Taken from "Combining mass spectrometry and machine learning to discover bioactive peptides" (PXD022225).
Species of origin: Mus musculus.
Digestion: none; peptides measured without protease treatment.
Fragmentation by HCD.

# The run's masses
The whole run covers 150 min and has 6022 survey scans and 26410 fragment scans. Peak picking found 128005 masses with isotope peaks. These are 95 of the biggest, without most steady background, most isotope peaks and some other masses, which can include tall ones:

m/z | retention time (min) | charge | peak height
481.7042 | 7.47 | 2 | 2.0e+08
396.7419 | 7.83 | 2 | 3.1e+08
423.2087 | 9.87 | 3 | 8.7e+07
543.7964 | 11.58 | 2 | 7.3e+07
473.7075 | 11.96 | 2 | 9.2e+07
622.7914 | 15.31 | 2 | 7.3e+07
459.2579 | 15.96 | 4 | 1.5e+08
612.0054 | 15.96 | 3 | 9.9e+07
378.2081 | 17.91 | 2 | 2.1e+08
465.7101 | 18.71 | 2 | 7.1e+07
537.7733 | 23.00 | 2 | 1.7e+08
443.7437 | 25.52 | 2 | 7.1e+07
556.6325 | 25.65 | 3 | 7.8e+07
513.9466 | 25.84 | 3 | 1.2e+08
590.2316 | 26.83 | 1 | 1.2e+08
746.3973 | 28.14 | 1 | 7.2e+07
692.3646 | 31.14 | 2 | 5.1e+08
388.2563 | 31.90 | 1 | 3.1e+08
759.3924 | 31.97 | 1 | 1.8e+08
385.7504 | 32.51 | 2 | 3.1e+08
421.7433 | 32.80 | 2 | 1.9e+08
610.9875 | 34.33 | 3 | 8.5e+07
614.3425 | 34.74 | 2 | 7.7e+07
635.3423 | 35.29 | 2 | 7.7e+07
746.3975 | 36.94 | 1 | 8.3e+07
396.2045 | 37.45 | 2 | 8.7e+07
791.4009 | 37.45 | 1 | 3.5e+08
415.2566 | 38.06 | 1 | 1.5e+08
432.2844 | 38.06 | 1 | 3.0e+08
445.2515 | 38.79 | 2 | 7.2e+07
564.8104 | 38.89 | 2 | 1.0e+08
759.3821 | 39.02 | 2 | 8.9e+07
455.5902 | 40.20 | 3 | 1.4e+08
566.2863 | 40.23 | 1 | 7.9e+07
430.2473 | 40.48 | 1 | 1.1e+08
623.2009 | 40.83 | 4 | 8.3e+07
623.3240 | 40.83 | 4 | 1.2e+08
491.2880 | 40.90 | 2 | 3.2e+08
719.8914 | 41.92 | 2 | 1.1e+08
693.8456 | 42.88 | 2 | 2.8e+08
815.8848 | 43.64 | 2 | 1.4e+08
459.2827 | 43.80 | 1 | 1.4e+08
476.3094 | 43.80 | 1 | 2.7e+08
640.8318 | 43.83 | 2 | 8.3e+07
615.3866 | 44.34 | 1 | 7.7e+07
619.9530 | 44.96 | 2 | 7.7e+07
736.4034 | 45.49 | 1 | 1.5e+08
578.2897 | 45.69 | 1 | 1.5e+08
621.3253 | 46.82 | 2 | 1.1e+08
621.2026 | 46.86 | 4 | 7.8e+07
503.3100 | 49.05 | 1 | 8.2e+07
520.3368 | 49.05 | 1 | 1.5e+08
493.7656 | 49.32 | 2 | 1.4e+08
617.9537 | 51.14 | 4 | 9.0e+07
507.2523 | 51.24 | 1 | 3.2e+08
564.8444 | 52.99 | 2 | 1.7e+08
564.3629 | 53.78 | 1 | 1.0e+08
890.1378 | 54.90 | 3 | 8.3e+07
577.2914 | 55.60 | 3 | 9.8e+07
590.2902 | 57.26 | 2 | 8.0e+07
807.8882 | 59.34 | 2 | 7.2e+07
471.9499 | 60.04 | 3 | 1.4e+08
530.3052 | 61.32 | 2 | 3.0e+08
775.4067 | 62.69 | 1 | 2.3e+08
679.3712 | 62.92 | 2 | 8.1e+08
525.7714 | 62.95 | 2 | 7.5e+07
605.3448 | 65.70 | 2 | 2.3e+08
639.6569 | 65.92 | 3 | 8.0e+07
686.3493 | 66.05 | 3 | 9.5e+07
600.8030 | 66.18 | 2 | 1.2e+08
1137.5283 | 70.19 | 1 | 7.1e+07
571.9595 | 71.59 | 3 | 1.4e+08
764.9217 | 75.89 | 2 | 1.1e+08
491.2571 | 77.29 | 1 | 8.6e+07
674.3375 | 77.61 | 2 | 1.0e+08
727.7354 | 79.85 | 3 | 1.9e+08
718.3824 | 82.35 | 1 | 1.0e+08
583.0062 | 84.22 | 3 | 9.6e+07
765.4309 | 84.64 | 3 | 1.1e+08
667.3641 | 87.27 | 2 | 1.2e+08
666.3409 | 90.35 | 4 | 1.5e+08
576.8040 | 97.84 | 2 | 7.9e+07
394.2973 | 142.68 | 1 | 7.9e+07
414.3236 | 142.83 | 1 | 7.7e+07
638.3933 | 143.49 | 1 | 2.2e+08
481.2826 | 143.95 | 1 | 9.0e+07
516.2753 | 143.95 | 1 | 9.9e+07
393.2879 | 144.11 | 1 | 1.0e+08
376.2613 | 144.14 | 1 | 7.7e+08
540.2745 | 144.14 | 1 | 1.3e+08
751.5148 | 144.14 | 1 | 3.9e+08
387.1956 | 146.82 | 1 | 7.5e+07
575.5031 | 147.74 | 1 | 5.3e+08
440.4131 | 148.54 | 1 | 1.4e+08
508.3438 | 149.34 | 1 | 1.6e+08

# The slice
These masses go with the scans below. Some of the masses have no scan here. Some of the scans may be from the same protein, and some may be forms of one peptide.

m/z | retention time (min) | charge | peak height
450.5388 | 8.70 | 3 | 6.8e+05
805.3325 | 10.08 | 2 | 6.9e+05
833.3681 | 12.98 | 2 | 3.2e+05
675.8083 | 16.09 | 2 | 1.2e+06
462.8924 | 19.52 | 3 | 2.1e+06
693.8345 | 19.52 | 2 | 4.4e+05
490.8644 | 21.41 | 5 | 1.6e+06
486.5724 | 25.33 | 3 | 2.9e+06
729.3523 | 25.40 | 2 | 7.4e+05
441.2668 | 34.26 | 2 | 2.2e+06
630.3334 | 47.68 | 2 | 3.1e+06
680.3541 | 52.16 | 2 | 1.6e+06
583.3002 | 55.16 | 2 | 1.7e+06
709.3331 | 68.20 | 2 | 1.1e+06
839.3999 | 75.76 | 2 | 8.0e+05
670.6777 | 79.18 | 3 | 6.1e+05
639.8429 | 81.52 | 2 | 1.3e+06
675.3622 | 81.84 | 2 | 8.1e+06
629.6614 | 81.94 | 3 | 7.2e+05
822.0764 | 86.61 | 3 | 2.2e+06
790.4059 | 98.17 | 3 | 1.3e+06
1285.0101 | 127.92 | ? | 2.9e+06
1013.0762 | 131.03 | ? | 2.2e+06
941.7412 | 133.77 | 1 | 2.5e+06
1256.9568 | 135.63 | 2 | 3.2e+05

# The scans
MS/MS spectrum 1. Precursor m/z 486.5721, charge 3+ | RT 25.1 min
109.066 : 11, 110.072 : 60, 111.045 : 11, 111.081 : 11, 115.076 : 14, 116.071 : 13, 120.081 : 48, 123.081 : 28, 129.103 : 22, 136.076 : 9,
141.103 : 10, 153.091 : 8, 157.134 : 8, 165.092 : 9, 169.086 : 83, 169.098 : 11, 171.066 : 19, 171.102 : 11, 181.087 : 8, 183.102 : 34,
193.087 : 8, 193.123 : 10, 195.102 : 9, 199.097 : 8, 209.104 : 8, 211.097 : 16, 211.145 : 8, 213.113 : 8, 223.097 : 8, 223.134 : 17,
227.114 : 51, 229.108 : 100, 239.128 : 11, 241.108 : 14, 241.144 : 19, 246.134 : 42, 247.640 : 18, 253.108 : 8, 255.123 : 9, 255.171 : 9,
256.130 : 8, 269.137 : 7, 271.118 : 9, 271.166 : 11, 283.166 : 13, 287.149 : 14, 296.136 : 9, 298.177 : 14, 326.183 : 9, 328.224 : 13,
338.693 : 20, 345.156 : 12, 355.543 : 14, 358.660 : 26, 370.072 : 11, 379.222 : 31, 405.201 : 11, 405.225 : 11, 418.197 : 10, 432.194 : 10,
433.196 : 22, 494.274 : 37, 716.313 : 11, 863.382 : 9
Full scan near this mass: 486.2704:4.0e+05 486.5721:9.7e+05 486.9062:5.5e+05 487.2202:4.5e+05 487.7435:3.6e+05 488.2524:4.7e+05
Possible sequences:
#1 ASHHPADFTPAVHA: 99%
Source protein: Hemoglobin subunit alpha (Hba, P01942) (or a close relative)
Peak identities: 110.072 [immonium H], 120.081 [immonium F], 209.104 [y2-H2O], 227.114 [y2], 247.640 [y5 2+], 296.136 [b3], 326.183 [y3], 358.660 [b7 2+], 405.201 [a4], 405.225 [internal-PAVH], 432.194 [b8 2+], 433.196 [b4], 494.274 [y5], 716.313 [b7], 863.382 [b8]

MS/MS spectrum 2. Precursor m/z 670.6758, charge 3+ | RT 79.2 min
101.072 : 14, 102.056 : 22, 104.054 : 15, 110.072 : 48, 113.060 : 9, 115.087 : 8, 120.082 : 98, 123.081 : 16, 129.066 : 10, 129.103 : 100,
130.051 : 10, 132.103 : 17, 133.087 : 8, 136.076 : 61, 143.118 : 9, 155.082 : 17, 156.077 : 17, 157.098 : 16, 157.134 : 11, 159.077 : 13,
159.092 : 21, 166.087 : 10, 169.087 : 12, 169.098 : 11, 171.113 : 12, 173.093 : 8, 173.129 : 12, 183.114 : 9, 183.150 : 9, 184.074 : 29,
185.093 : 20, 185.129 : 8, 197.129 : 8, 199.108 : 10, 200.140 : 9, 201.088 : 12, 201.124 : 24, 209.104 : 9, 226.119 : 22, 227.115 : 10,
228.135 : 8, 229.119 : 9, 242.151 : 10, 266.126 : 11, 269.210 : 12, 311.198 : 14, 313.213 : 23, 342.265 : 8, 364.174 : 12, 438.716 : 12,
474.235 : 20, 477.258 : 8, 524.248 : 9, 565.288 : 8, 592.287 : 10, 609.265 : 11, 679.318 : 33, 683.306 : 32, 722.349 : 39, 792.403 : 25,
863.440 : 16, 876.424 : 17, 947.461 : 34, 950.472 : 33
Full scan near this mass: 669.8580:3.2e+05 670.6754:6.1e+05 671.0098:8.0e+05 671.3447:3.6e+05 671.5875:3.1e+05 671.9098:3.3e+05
Possible sequences:
#1 AGHLDDLPGALSALSDLHAH: 99%
Source protein: Hemoglobin subunit alpha (Hba, P01942) (or a close relative)
Peak identities: 101.072 [a2], 110.072 [immonium H], 129.066 [b2], 156.077 [y1], 209.104 [y2-H2O], 226.119 [internal-PGA], 227.115 [y2], 242.151 [internal-GAL], 266.126 [b3], 364.174 [y3], 438.716 [b9 2+], 474.235 [b10 2+], 477.258 [y4], 565.288 [b12-H2O 2+], 592.287 [y5], 609.265 [b6], 679.318 [y6], 722.349 [b7], 792.403 [y7], 863.440 [y8], 876.424 [b9], 947.461 [b10], 950.472 [y9]

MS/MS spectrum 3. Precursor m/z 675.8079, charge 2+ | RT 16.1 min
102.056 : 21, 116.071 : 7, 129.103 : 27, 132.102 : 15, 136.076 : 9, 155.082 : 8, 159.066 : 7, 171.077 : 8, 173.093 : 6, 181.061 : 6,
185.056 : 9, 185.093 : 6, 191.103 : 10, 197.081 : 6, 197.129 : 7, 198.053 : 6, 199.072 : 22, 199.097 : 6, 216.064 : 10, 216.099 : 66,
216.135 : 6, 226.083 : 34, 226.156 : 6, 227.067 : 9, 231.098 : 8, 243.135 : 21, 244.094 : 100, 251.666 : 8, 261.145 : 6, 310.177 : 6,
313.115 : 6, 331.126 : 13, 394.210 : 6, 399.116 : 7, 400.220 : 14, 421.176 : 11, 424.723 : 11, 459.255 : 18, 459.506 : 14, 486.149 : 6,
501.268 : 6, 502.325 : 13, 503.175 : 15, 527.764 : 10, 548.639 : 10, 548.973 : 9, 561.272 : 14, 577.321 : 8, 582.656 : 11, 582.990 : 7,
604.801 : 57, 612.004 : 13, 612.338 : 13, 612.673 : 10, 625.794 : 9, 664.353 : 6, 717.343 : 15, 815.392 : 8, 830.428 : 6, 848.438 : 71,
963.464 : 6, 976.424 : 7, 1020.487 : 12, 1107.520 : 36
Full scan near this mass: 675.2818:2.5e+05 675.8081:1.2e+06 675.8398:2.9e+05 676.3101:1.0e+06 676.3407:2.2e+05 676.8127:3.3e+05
Possible sequences:
#1 NESGDPSSKSTEI: 99%
Source protein: Protein SET (Set, Q9EQU5)
Peak identities: 102.056 [immonium E], 132.102 [y1], 185.093 [internal-PS], 216.099 [a2], 216.135 [internal-SK], 226.083 [b2-H2O], 227.067 [b2-NH3], 231.098 [internal-TE], 243.135 [y2-H2O], 244.094 [b2], 261.145 [y2], 313.115 [b3-H2O], 331.126 [b3], 400.220 [internal-PSSK], 424.723 [y8 2+], 486.149 [b5-NH3], 503.175 [b5], 577.321 [y5], 664.353 [y6], 830.428 [y8-H2O], 848.438 [y8], 963.464 [y9], 1020.487 [y10], 1107.520 [y11]

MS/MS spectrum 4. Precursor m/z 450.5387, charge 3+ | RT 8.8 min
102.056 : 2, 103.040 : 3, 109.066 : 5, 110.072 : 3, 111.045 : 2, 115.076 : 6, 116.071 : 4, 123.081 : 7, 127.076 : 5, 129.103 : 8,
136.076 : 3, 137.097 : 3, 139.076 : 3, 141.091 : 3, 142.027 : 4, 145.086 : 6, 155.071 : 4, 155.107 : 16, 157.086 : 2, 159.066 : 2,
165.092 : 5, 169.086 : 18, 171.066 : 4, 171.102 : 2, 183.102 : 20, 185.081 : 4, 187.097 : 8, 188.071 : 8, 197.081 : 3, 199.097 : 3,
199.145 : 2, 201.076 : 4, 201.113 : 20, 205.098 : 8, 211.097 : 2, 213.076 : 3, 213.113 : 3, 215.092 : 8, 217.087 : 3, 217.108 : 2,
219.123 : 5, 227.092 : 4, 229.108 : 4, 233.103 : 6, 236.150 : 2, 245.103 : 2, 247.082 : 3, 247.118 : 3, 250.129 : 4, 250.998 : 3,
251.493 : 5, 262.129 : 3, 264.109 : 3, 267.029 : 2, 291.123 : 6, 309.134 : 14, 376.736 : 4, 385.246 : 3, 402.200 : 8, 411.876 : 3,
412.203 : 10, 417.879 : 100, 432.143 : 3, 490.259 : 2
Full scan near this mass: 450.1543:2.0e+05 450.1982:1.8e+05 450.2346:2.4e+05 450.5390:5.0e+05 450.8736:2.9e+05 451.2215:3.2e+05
Possible sequences: none found

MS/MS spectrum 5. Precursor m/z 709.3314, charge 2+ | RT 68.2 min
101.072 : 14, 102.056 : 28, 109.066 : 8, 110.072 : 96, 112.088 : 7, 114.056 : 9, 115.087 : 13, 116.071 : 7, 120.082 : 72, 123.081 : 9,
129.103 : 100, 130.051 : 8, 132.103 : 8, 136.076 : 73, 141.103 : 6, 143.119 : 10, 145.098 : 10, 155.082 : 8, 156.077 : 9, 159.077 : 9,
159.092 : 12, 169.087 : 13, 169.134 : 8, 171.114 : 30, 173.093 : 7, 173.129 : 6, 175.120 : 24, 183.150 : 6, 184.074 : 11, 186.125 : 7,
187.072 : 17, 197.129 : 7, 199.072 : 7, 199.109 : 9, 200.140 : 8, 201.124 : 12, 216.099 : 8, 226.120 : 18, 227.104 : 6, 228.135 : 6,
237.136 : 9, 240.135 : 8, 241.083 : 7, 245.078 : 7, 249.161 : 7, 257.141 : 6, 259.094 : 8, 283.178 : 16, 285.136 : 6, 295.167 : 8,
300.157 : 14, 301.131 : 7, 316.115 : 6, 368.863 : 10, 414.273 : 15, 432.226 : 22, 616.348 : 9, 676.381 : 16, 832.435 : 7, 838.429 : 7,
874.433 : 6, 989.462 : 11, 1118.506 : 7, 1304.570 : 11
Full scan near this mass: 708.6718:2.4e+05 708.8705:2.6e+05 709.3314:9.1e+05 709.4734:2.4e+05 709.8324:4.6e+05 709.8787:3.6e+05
Possible sequences:
#1 LGEEDEEALHYL: 99%
Source protein: Protein SET (Set, Q9EQU5)
Peak identities: 102.056 [immonium E], 110.072 [immonium H], 132.103 [y1], 136.076 [immonium Y], 143.119 [a2], 171.114 [b2], 295.167 [y2], 300.157 [b3], 316.115 [internal-GEE], 432.226 [y3], 616.348 [y5], 874.433 [y7], 989.462 [y8], 1118.506 [y9], 1304.570 [y11]

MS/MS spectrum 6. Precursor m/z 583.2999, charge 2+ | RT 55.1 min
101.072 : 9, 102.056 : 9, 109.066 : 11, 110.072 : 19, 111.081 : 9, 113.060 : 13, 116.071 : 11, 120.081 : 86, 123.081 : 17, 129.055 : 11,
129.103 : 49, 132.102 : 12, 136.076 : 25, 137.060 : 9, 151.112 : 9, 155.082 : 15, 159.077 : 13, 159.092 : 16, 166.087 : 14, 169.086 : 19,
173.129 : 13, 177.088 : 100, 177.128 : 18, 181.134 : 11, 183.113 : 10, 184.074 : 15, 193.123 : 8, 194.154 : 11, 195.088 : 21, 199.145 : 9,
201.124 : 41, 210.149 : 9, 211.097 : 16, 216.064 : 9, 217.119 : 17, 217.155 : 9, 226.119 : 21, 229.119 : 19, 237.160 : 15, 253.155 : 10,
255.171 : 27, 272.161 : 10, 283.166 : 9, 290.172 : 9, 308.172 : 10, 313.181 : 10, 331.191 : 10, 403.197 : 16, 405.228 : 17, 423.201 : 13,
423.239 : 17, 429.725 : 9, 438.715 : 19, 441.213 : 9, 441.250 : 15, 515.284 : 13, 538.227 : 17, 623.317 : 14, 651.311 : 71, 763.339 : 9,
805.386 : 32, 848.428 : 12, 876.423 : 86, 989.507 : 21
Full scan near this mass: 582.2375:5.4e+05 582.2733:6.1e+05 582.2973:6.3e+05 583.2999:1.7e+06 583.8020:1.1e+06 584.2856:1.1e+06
Possible sequences:
#1 GHLDDLPGALSA: 99%
Source protein: Hemoglobin subunit alpha (Hba, P01942) (or a close relative)
Peak identities: 110.072 [immonium H], 159.077 [y2-H2O], 177.088 [y2], 195.088 [b2], 226.119 [internal-PGA], 272.161 [y3-H2O], 290.172 [y3], 308.172 [b3], 403.197 [b8 2+], 423.201 [b4], 438.715 [b9 2+], 515.284 [y6], 538.227 [b5], 623.317 [a6], 651.311 [b6], 805.386 [b8], 848.428 [a9], 876.423 [b9], 989.507 [b10]

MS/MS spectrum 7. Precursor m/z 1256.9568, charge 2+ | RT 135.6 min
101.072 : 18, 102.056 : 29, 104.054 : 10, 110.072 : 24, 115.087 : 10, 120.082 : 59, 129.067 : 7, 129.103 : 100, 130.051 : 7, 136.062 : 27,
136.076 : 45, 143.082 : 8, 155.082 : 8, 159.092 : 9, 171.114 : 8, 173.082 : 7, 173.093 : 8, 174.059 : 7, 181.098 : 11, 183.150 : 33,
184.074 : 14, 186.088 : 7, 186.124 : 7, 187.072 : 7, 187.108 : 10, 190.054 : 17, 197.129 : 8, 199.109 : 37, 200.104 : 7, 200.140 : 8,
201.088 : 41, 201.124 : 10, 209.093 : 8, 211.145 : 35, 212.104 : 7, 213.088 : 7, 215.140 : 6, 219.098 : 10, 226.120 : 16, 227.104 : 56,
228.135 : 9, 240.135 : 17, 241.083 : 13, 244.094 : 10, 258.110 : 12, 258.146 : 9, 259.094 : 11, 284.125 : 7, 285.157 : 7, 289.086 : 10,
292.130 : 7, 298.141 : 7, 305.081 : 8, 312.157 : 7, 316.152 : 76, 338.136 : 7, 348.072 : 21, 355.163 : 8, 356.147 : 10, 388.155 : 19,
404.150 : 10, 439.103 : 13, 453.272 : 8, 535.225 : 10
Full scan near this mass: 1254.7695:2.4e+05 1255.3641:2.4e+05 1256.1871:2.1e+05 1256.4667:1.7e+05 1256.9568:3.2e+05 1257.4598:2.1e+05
Possible sequences: no peptide assigned

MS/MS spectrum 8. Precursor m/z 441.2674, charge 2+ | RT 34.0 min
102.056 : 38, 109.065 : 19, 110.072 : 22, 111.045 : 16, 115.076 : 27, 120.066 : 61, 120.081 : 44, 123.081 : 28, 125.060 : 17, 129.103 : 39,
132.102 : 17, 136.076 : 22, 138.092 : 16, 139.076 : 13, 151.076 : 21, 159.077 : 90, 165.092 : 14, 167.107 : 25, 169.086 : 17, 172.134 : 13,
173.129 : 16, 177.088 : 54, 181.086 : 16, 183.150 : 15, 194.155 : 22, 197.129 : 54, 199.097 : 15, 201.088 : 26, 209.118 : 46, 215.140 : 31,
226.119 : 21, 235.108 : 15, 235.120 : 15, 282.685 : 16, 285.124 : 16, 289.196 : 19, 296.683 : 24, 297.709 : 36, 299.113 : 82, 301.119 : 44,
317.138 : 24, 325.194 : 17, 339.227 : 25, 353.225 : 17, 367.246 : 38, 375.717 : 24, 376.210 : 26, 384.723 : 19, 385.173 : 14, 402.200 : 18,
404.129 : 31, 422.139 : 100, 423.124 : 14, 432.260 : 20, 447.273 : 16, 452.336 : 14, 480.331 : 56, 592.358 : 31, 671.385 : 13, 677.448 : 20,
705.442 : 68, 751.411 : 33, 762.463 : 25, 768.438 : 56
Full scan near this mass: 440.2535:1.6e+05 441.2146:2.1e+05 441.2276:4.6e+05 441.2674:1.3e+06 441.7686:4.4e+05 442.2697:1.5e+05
Possible sequences:
#1 LPRIPQGT: 99%
Source protein: Galactose-3-O-sulfotransferase 3 (Gal3st3, P61315)
Peak identities: 102.056 [y1-H2O], 120.066 [y1], 159.077 [y2-H2O], 177.088 [y2], 183.150 [a2], 289.196 [b5 2+], 353.225 [b6 2+], 367.246 [b3], 375.717 [y7-H2O 2+], 376.210 [y7-NH3 2+], 384.723 [y7 2+], 385.173 [y4-NH3], 402.200 [y4], 432.260 [p-H2O 2+], 452.336 [a4], 480.331 [b4], 592.358 [internal-PRIPQ], 671.385 [y6], 677.448 [a6], 705.442 [b6], 751.411 [y7-NH3], 762.463 [b7], 768.438 [y7]

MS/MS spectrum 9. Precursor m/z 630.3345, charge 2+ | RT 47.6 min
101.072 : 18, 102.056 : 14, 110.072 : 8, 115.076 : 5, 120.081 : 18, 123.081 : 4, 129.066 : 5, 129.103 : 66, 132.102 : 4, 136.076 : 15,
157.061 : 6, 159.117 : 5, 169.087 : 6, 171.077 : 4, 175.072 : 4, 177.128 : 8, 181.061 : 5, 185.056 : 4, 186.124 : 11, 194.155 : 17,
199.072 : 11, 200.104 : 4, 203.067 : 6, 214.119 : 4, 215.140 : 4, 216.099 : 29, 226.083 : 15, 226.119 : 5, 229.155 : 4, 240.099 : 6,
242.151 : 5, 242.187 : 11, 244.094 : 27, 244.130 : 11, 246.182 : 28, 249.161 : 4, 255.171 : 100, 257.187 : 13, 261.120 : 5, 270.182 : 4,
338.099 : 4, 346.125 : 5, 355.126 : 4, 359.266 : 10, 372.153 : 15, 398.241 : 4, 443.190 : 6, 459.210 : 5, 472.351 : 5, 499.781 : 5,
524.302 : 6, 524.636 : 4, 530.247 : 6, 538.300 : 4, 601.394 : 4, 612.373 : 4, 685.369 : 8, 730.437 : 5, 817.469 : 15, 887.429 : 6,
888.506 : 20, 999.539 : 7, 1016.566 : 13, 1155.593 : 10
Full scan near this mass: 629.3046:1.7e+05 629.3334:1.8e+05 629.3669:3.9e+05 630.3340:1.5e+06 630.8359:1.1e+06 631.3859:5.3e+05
Possible sequences:
#1 NEQASEEILKV: 99%
Source protein: Protein SET (Set, Q9EQU5)
Peak identities: 101.072 [immonium Q], 102.056 [immonium E], 216.099 [a2], 226.083 [b2-H2O], 229.155 [y2-NH3], 244.094 [b2], 246.182 [y2], 346.125 [internal-SEE], 355.126 [b3-NH3], 359.266 [y3], 372.153 [b3], 443.190 [b4], 459.210 [internal-SEEI], 472.351 [y4], 499.781 [y9-H2O 2+], 601.394 [y5], 730.437 [y6], 817.469 [y7], 888.506 [y8], 999.539 [y9-NH3], 1016.566 [y9]

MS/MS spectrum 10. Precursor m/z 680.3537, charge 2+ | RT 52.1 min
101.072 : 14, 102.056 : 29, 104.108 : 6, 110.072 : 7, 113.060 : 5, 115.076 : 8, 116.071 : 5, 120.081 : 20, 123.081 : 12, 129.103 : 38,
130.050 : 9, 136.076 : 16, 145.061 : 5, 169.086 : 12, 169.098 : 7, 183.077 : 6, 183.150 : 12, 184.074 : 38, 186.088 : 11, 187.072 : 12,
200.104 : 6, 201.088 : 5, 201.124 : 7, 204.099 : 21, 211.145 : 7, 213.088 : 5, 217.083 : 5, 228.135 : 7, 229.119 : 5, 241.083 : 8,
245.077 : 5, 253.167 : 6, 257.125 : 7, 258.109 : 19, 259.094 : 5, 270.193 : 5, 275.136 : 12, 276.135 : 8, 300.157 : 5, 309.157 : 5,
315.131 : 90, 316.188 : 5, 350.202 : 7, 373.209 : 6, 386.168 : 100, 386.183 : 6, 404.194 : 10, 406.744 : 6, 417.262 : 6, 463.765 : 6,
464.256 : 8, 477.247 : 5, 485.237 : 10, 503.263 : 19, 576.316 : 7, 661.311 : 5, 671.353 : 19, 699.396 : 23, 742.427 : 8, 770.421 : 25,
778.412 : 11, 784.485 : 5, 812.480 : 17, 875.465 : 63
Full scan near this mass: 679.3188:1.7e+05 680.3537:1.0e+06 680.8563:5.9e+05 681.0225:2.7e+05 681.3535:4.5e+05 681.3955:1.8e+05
Possible sequences:
#1 (ac)-SAGGAVPPPPNPAVS: 99%
Source protein: Protein MAL2 (Mal2, Q8BI08)
Peak identities: 102.056 [a1], 130.050 [b1], 169.098 [internal-PA], 183.077 [b2-H2O], 186.088 [internal-AGG], 201.088 [b2], 228.135 [internal-GAV], 257.125 [internal-AGGA], 258.109 [b3], 309.157 [internal-PPN], 315.131 [b4], 373.209 [y4], 386.168 [b5], 477.247 [internal-PPNPA], 485.237 [b6], 503.263 [internal-PPPPN], 576.316 [internal-PPNPAV], 778.412 [y8], 875.465 [y9]

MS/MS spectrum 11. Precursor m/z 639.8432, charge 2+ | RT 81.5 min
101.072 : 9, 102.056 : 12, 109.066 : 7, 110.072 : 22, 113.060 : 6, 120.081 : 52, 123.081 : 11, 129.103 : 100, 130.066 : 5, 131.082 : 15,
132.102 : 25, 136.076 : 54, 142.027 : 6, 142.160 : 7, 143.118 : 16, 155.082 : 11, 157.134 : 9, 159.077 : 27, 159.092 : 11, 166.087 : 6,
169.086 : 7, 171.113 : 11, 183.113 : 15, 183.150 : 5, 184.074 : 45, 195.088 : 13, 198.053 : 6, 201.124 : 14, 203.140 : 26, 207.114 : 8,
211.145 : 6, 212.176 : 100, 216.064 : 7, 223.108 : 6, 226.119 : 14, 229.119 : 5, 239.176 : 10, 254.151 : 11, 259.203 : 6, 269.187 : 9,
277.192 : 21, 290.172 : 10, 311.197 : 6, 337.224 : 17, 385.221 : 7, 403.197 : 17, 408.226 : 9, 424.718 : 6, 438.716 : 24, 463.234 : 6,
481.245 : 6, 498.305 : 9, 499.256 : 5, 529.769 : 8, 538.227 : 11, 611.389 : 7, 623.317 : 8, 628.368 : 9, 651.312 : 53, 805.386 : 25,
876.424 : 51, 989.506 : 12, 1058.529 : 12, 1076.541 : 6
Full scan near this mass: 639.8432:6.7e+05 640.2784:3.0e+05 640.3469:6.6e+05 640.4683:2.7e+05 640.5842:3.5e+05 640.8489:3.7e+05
Against scan 6, this peptide measures about 113.09 Da heavier. Shared peaks include scan 6's b2, b5, b6, b8, b8 2+, b9, b9 2+ and b10. Shifted by that mass: scan 6's y2 to 290.172 (y3 here), y6 to 628.368 (y7 here).
Possible sequences:
#1 GHLDDLPGALSAL: 99%
Source protein: Hemoglobin subunit alpha (Hba, P01942) (or a close relative)
Peak identities: 110.072 [immonium H], 132.102 [y1], 195.088 [b2], 203.140 [y2], 226.119 [internal-PGA], 290.172 [y3], 403.197 [b8 2+], 438.716 [b9 2+], 529.769 [b11-H2O 2+], 538.227 [b5], 623.317 [a6], 628.368 [y7], 651.312 [b6], 805.386 [b8], 876.424 [b9], 989.506 [b10], 1058.529 [b11-H2O], 1076.541 [b11]

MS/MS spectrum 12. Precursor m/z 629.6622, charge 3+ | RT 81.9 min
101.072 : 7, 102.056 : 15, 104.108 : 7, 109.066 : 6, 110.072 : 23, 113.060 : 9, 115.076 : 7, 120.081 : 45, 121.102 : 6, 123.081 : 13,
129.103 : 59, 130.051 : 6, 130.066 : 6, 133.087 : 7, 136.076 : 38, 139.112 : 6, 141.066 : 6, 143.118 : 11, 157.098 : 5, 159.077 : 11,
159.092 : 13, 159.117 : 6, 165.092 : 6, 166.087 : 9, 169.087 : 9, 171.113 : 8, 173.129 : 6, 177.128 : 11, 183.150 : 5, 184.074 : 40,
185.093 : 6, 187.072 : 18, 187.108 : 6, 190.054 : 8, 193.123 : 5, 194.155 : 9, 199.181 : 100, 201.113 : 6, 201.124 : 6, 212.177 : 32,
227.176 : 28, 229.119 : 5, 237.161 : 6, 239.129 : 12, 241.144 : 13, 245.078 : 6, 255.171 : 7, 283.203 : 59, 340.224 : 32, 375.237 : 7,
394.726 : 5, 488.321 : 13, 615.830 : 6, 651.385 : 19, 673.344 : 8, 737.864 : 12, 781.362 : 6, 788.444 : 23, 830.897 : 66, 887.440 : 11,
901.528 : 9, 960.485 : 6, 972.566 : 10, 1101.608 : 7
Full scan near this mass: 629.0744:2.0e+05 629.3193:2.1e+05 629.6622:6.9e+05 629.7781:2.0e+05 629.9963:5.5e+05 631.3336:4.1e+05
Possible sequences:
#1 LLGEEDEEALHYLTRV: 99%
Source protein: Protein SET (Set, Q9EQU5)
Peak identities: 102.056 [immonium E], 110.072 [immonium H], 136.076 [immonium Y], 199.181 [a2], 227.176 [b2], 375.237 [y3], 394.726 [y6 2+], 488.321 [y4], 615.830 [y10 2+], 651.385 [y5], 673.344 [y11 2+], 737.864 [y12 2+], 788.444 [y6], 830.897 [y14 2+], 887.440 [y15 2+], 901.528 [y7], 972.566 [y8], 1101.608 [y9]

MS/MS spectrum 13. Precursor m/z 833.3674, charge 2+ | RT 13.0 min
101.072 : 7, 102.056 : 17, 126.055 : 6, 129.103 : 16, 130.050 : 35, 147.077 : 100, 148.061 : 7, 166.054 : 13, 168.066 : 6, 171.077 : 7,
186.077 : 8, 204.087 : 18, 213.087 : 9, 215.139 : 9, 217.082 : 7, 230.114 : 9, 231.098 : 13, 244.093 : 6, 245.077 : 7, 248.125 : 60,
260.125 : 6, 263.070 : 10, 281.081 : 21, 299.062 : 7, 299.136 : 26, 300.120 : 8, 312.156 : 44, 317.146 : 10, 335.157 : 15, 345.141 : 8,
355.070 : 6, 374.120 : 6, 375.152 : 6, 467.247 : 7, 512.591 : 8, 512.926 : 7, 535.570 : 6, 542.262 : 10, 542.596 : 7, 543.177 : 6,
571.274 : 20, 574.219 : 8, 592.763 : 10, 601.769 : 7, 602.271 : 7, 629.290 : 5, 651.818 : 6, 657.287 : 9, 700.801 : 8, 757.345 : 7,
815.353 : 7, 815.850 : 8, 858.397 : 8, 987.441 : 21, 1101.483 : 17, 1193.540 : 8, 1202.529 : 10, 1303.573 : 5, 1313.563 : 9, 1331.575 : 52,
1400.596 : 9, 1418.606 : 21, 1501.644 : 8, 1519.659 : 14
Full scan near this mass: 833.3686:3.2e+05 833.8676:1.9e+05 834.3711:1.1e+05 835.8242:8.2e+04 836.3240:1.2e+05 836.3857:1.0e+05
Possible sequences:
#1 EDEVRQTENTESTQ: 98%
Source protein: Large ribosomal subunit protein mL39 (Mrpl39, Q9JKF7)
Peak identities: 101.072 [immonium Q], 102.056 [a1], 130.050 [y1-NH3], 147.077 [y1], 217.082 [a2], 230.114 [y2-H2O], 231.098 [y2-NH3], 244.093 [internal-EN], 245.077 [b2], 248.125 [y2], 317.146 [y3-H2O], 335.157 [y3], 345.141 [internal-TEN], 374.120 [b3], 592.763 [b10-H2O 2+], 601.769 [b10 2+], 602.271 [b10 2+ 13C], 629.290 [b5], 657.287 [b11-H2O 2+], 700.801 [b12-H2O 2+], 757.345 [b6], 858.397 [b7], 987.441 [b8], 1101.483 [b9], 1193.540 [y10], 1202.529 [b10], 1303.573 [a11], 1313.563 [b11-H2O], 1331.575 [b11], 1400.596 [b12-H2O], 1418.606 [b12], 1501.644 [b13-H2O], 1519.659 [b13]

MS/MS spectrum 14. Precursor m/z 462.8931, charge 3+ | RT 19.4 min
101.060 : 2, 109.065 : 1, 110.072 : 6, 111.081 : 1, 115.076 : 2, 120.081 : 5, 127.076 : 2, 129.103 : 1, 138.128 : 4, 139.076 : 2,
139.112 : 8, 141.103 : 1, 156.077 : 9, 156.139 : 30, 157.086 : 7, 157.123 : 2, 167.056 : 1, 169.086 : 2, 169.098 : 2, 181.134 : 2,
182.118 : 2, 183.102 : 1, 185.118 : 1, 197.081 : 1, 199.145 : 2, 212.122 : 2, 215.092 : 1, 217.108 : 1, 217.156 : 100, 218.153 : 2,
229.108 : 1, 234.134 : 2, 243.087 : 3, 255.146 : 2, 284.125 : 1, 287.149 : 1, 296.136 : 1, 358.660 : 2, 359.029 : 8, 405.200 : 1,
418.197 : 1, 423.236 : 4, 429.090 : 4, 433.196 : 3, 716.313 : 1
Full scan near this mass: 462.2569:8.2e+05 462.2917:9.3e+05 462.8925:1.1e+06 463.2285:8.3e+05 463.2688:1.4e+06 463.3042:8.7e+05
Against scan 1, the neutral mass is about 71.04 Da lighter. The peaks in common include scan 1's b3, b4, b7 and b7 2+. Moved by the same mass, divided by the ion's charge: that scan's y2 to 156.077 (y1 here), y3 to 255.146 (y2 here), y5 to 423.236 (y4 here), y5 2+ to 212.122 (y4 2+ here).
Possible sequences:
#1 ASHHPADFTPAVH: 99%
Source protein: Hemoglobin subunit alpha (Hba, P01942) (or a close relative)
Peak identities: 110.072 [immonium H], 120.081 [immonium F], 156.077 [y1], 212.122 [y4 2+], 255.146 [y2], 296.136 [b3], 358.660 [b7 2+], 405.200 [a4], 423.236 [y4], 433.196 [b4], 716.313 [b7]

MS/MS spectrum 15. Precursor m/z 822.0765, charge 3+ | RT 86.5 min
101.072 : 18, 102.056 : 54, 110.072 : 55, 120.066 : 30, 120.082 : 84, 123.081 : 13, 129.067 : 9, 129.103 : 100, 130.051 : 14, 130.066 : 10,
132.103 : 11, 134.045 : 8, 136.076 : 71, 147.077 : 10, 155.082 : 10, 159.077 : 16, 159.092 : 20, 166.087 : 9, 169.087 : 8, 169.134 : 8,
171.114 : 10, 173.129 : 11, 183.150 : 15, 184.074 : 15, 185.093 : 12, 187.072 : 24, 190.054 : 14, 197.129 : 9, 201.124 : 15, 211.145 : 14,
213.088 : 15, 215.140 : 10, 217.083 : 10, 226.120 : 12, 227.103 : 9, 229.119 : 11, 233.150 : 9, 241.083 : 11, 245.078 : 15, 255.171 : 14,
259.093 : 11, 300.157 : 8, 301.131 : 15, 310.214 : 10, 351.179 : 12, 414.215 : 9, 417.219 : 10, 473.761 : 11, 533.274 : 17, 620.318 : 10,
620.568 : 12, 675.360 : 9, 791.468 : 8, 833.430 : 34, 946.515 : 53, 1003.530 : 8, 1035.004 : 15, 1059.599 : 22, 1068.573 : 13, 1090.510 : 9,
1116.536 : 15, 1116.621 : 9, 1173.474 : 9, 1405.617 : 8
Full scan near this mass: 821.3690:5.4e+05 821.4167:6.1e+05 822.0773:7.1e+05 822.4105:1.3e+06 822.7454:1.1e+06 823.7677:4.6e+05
Possible sequences:
#1 VNHPQVSALLGEEDEEALHYLT: 99%
Source protein: Protein SET (Set, Q9EQU5)
Peak identities: 101.072 [immonium Q], 102.056 [y1-H2O], 110.072 [immonium H], 120.066 [y1], 136.076 [immonium Y], 215.140 [y2-H2O], 233.150 [y2], 300.157 [internal-LGE], 351.179 [b3], 414.215 [internal-LHY], 417.219 [b8 2+], 473.761 [b9 2+], 533.274 [y4], 675.360 [b6], 833.430 [b8], 946.515 [b9], 1035.004 [b19 2+], 1059.599 [b10], 1090.510 [y9], 1116.536 [b20 2+], 1116.621 [b11], 1405.617 [y12]

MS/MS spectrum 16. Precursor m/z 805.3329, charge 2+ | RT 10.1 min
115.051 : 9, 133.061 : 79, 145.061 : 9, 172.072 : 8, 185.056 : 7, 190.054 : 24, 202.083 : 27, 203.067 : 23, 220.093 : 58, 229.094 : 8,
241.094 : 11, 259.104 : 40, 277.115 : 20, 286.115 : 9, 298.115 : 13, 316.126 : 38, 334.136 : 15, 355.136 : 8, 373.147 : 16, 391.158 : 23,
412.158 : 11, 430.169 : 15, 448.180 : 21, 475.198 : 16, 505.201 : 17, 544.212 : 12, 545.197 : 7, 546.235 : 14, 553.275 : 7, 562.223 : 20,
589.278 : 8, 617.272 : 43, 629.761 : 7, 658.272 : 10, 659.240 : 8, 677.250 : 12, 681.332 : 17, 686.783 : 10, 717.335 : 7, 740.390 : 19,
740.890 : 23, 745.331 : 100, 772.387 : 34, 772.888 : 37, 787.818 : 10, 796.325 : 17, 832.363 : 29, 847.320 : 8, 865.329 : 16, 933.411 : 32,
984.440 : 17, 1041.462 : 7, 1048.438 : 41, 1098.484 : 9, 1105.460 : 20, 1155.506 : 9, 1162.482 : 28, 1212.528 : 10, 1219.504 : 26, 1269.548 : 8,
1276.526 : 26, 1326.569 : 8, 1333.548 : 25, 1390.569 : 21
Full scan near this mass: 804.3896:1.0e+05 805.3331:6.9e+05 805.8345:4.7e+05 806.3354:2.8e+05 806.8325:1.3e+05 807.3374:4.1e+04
Possible sequences:
#1 (ac)-M(ox)ERAAQSTDGGGGGGSN: 99%
Source protein: Oxysterol-binding protein-related protein 10 (Osbpl10, S4R1M9)
Peak identities: 115.051 [y1-H2O], 133.061 [y1], 145.061 [internal-GS], 172.072 [internal-GGG], 190.054 [b1], 202.083 [y2-H2O], 203.067 [y2-NH3], 220.093 [y2], 229.094 [internal-GGGG], 259.104 [y3-H2O], 277.115 [y3], 316.126 [y4-H2O], 334.136 [y4], 373.147 [y5-H2O], 391.158 [y5], 430.169 [y6-H2O], 448.180 [y6], 475.198 [b3], 505.201 [y7], 544.212 [y8-H2O], 545.197 [y8-NH3], 546.235 [b4], 553.275 [b5-CH4SO], 562.223 [y8], 589.278 [a5], 617.272 [b5], 629.761 [b13-H2O 2+], 658.272 [b14-H2O 2+], 659.240 [y9-H2O], 677.250 [y9], 681.332 [b6-CH4SO], 686.783 [b15-H2O 2+], 717.335 [a6], 745.331 [b6], 796.325 [p-H2O 2+], 832.363 [b7], 847.320 [y11-H2O], 865.329 [y11], 933.411 [b8], 984.440 [b9-CH4SO], 1041.462 [b10-CH4SO], 1048.438 [b9], 1098.484 [b11-CH4SO], 1105.460 [b10], 1155.506 [b12-CH4SO], 1162.482 [b11], 1212.528 [b13-CH4SO], 1219.504 [b12], 1269.548 [b14-CH4SO], 1276.526 [b13], 1326.569 [b15-CH4SO], 1333.548 [b14], 1390.569 [b15]

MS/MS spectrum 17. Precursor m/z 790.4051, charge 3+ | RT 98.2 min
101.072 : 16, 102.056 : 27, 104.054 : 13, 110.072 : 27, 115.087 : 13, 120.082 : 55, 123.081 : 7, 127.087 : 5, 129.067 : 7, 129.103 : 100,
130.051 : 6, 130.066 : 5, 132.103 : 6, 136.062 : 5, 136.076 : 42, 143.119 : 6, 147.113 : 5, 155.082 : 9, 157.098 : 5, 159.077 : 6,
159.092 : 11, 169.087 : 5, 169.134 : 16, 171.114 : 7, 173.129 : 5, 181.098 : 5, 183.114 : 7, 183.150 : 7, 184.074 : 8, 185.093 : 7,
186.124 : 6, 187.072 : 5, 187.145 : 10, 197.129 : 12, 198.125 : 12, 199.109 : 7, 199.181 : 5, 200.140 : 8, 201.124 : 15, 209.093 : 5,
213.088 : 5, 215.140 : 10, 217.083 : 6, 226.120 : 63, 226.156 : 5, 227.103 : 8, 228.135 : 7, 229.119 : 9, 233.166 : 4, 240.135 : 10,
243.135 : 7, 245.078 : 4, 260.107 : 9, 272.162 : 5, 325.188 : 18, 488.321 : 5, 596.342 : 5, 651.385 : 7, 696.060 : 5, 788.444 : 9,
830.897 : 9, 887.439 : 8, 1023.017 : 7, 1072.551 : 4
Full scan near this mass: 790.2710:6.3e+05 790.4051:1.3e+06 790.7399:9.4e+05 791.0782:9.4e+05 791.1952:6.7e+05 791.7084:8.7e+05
Against scan 12, the neutral mass is about 482.23 Da heavier. The peaks in common include scan 12's y4, y5, y6, y14 2+ and y15 2+.
Possible sequences:
#1 PQVSALLGEEDEEALHYLTRV: 90%
Source protein: Protein SET (Set, Q9EQU5)
Peak identities: 101.072 [immonium Q], 102.056 [immonium E], 110.072 [immonium H], 136.076 [immonium Y], 198.125 [a2], 209.093 [b2-NH3], 226.120 [b2], 272.162 [internal-SAL], 325.188 [b3], 488.321 [y4], 596.342 [b6], 651.385 [y5], 788.444 [y6], 830.897 [y14 2+], 887.439 [y15 2+], 1023.017 [y18 2+], 1072.551 [y19 2+]

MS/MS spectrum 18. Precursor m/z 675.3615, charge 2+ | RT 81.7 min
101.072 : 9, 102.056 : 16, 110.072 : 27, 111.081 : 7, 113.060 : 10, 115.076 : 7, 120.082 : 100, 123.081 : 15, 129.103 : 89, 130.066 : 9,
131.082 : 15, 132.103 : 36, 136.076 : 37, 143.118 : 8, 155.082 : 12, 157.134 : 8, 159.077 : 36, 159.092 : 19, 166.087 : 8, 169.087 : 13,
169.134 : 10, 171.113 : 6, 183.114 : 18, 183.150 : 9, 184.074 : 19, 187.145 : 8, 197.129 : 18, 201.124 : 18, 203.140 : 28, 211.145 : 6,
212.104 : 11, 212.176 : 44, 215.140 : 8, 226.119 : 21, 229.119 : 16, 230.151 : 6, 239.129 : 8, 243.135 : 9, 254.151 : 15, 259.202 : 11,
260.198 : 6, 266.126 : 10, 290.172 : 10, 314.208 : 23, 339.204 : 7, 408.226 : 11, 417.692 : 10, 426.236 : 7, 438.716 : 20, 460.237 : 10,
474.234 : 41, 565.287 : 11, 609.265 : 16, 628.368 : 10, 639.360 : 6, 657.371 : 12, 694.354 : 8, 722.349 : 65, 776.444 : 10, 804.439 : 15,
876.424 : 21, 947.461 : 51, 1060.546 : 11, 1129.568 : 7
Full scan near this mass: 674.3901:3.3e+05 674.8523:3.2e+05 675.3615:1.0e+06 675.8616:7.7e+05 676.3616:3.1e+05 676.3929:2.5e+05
Relative to scan 11, the neutral mass is about 71.04 Da heavier. Shared peaks include that scan's y1, y2, y3 and y7. Moved by the same mass, divided by the ion's charge: that scan's b2 to 266.126 (b3 here), b5 to 609.265 (b6 here), b6 to 722.349 (b7 here), b8 to 876.424 (b9 here), b8 2+ to 438.716 (b9 2+ here).
Possible sequences:
#1 AGHLDDLPGALSAL: 99%
Source protein: Hemoglobin subunit alpha (Hba, P01942) (or a close relative)
Peak identities: 101.072 [a2], 110.072 [immonium H], 132.103 [y1], 203.140 [y2], 226.119 [internal-PGA], 266.126 [b3], 290.172 [y3], 339.204 [internal-LPGA], 426.236 [internal-PGALS], 438.716 [b9 2+], 474.234 [b10 2+], 565.287 [b12-H2O 2+], 609.265 [b6], 628.368 [y7], 694.354 [a7], 722.349 [b7], 876.424 [b9], 947.461 [b10], 1060.546 [b11], 1129.568 [b12-H2O]

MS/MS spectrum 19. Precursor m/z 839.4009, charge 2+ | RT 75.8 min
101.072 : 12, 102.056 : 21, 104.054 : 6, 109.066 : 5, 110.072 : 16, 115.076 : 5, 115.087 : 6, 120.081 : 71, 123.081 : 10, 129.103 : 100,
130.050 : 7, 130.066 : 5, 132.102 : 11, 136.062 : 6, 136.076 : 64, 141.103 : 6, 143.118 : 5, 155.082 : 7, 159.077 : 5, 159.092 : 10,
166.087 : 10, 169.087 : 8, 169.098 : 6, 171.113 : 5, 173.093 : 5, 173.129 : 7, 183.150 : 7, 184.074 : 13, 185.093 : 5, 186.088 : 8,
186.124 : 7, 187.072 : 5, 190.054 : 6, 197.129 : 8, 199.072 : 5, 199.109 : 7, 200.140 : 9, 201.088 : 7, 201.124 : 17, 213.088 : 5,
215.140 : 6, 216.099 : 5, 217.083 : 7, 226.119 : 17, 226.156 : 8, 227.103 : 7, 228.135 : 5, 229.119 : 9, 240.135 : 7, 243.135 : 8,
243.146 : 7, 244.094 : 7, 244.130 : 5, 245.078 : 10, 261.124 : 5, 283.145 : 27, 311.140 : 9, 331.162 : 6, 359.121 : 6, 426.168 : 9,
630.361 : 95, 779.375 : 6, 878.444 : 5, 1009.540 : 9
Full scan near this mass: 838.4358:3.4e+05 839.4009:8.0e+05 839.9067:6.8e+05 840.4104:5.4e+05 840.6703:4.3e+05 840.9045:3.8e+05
Possible sequences:
#1 YFDENPYFENKVL: 90%
Source protein: Protein SET (Set, Q9EQU5)
Peak identities: 102.056 [immonium E], 120.081 [immonium F], 132.102 [y1], 136.076 [immonium Y], 283.145 [a2], 311.140 [b2], 359.121 [internal-DEN], 426.168 [b3], 779.375 [internal-PYFENK], 1009.540 [y8]

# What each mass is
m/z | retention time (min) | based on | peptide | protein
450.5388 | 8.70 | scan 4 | not assigned | -
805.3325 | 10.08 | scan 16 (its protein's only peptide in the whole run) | (ac)-M(ox)ERAAQSTDGGGGGGSN | Osbpl10 (rests on one peptide)
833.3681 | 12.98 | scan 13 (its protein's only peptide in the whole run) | EDEVRQTENTESTQ | Mrpl39 (rests on one peptide)
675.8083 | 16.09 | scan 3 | NESGDPSSKSTEI | Set
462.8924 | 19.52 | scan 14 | ASHHPADFTPAVH | Hba (or a close relative)
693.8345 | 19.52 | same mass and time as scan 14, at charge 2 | ASHHPADFTPAVH | Hba (or a close relative)
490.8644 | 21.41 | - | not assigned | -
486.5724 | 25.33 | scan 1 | ASHHPADFTPAVHA | Hba (or a close relative)
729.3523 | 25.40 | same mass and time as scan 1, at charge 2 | ASHHPADFTPAVHA | Hba (or a close relative)
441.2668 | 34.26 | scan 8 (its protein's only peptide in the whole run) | LPRIPQGT | Gal3st3 (rests on one peptide)
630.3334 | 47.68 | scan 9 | NEQASEEILKV | Set
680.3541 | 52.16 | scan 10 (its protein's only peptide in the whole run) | (ac)-SAGGAVPPPPNPAVS | Mal2 (rests on one peptide)
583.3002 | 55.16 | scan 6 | GHLDDLPGALSA | Hba (or a close relative)
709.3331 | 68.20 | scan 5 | LGEEDEEALHYL | Set
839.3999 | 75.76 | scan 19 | YFDENPYFENKVL | Set
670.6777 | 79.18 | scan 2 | AGHLDDLPGALSALSDLHAH | Hba (or a close relative)
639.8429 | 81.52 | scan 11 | GHLDDLPGALSAL | Hba (or a close relative)
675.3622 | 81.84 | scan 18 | AGHLDDLPGALSAL | Hba (or a close relative)
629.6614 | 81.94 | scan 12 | LLGEEDEEALHYLTRV | Set
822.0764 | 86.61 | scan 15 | VNHPQVSALLGEEDEEALHYLT | Set
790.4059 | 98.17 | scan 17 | PQVSALLGEEDEEALHYLTRV | Set
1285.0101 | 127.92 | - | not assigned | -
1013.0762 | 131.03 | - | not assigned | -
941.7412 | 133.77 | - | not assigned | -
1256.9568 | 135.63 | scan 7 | not assigned | -

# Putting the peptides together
- Scans 1, 2, 6, 11, 14 and 18: 6 peptides of Hemoglobin subunit alpha (Hba, P01942). These scans cover residues 71-90 and 111-124 of its 142 residues.
- Scans 3, 5, 9, 12, 15, 17 and 19: 7 peptides of Protein SET (Set, Q9EQU5). These scans cover residues 58-68, 99-122, 139-151 and 158-170 of its 289 residues.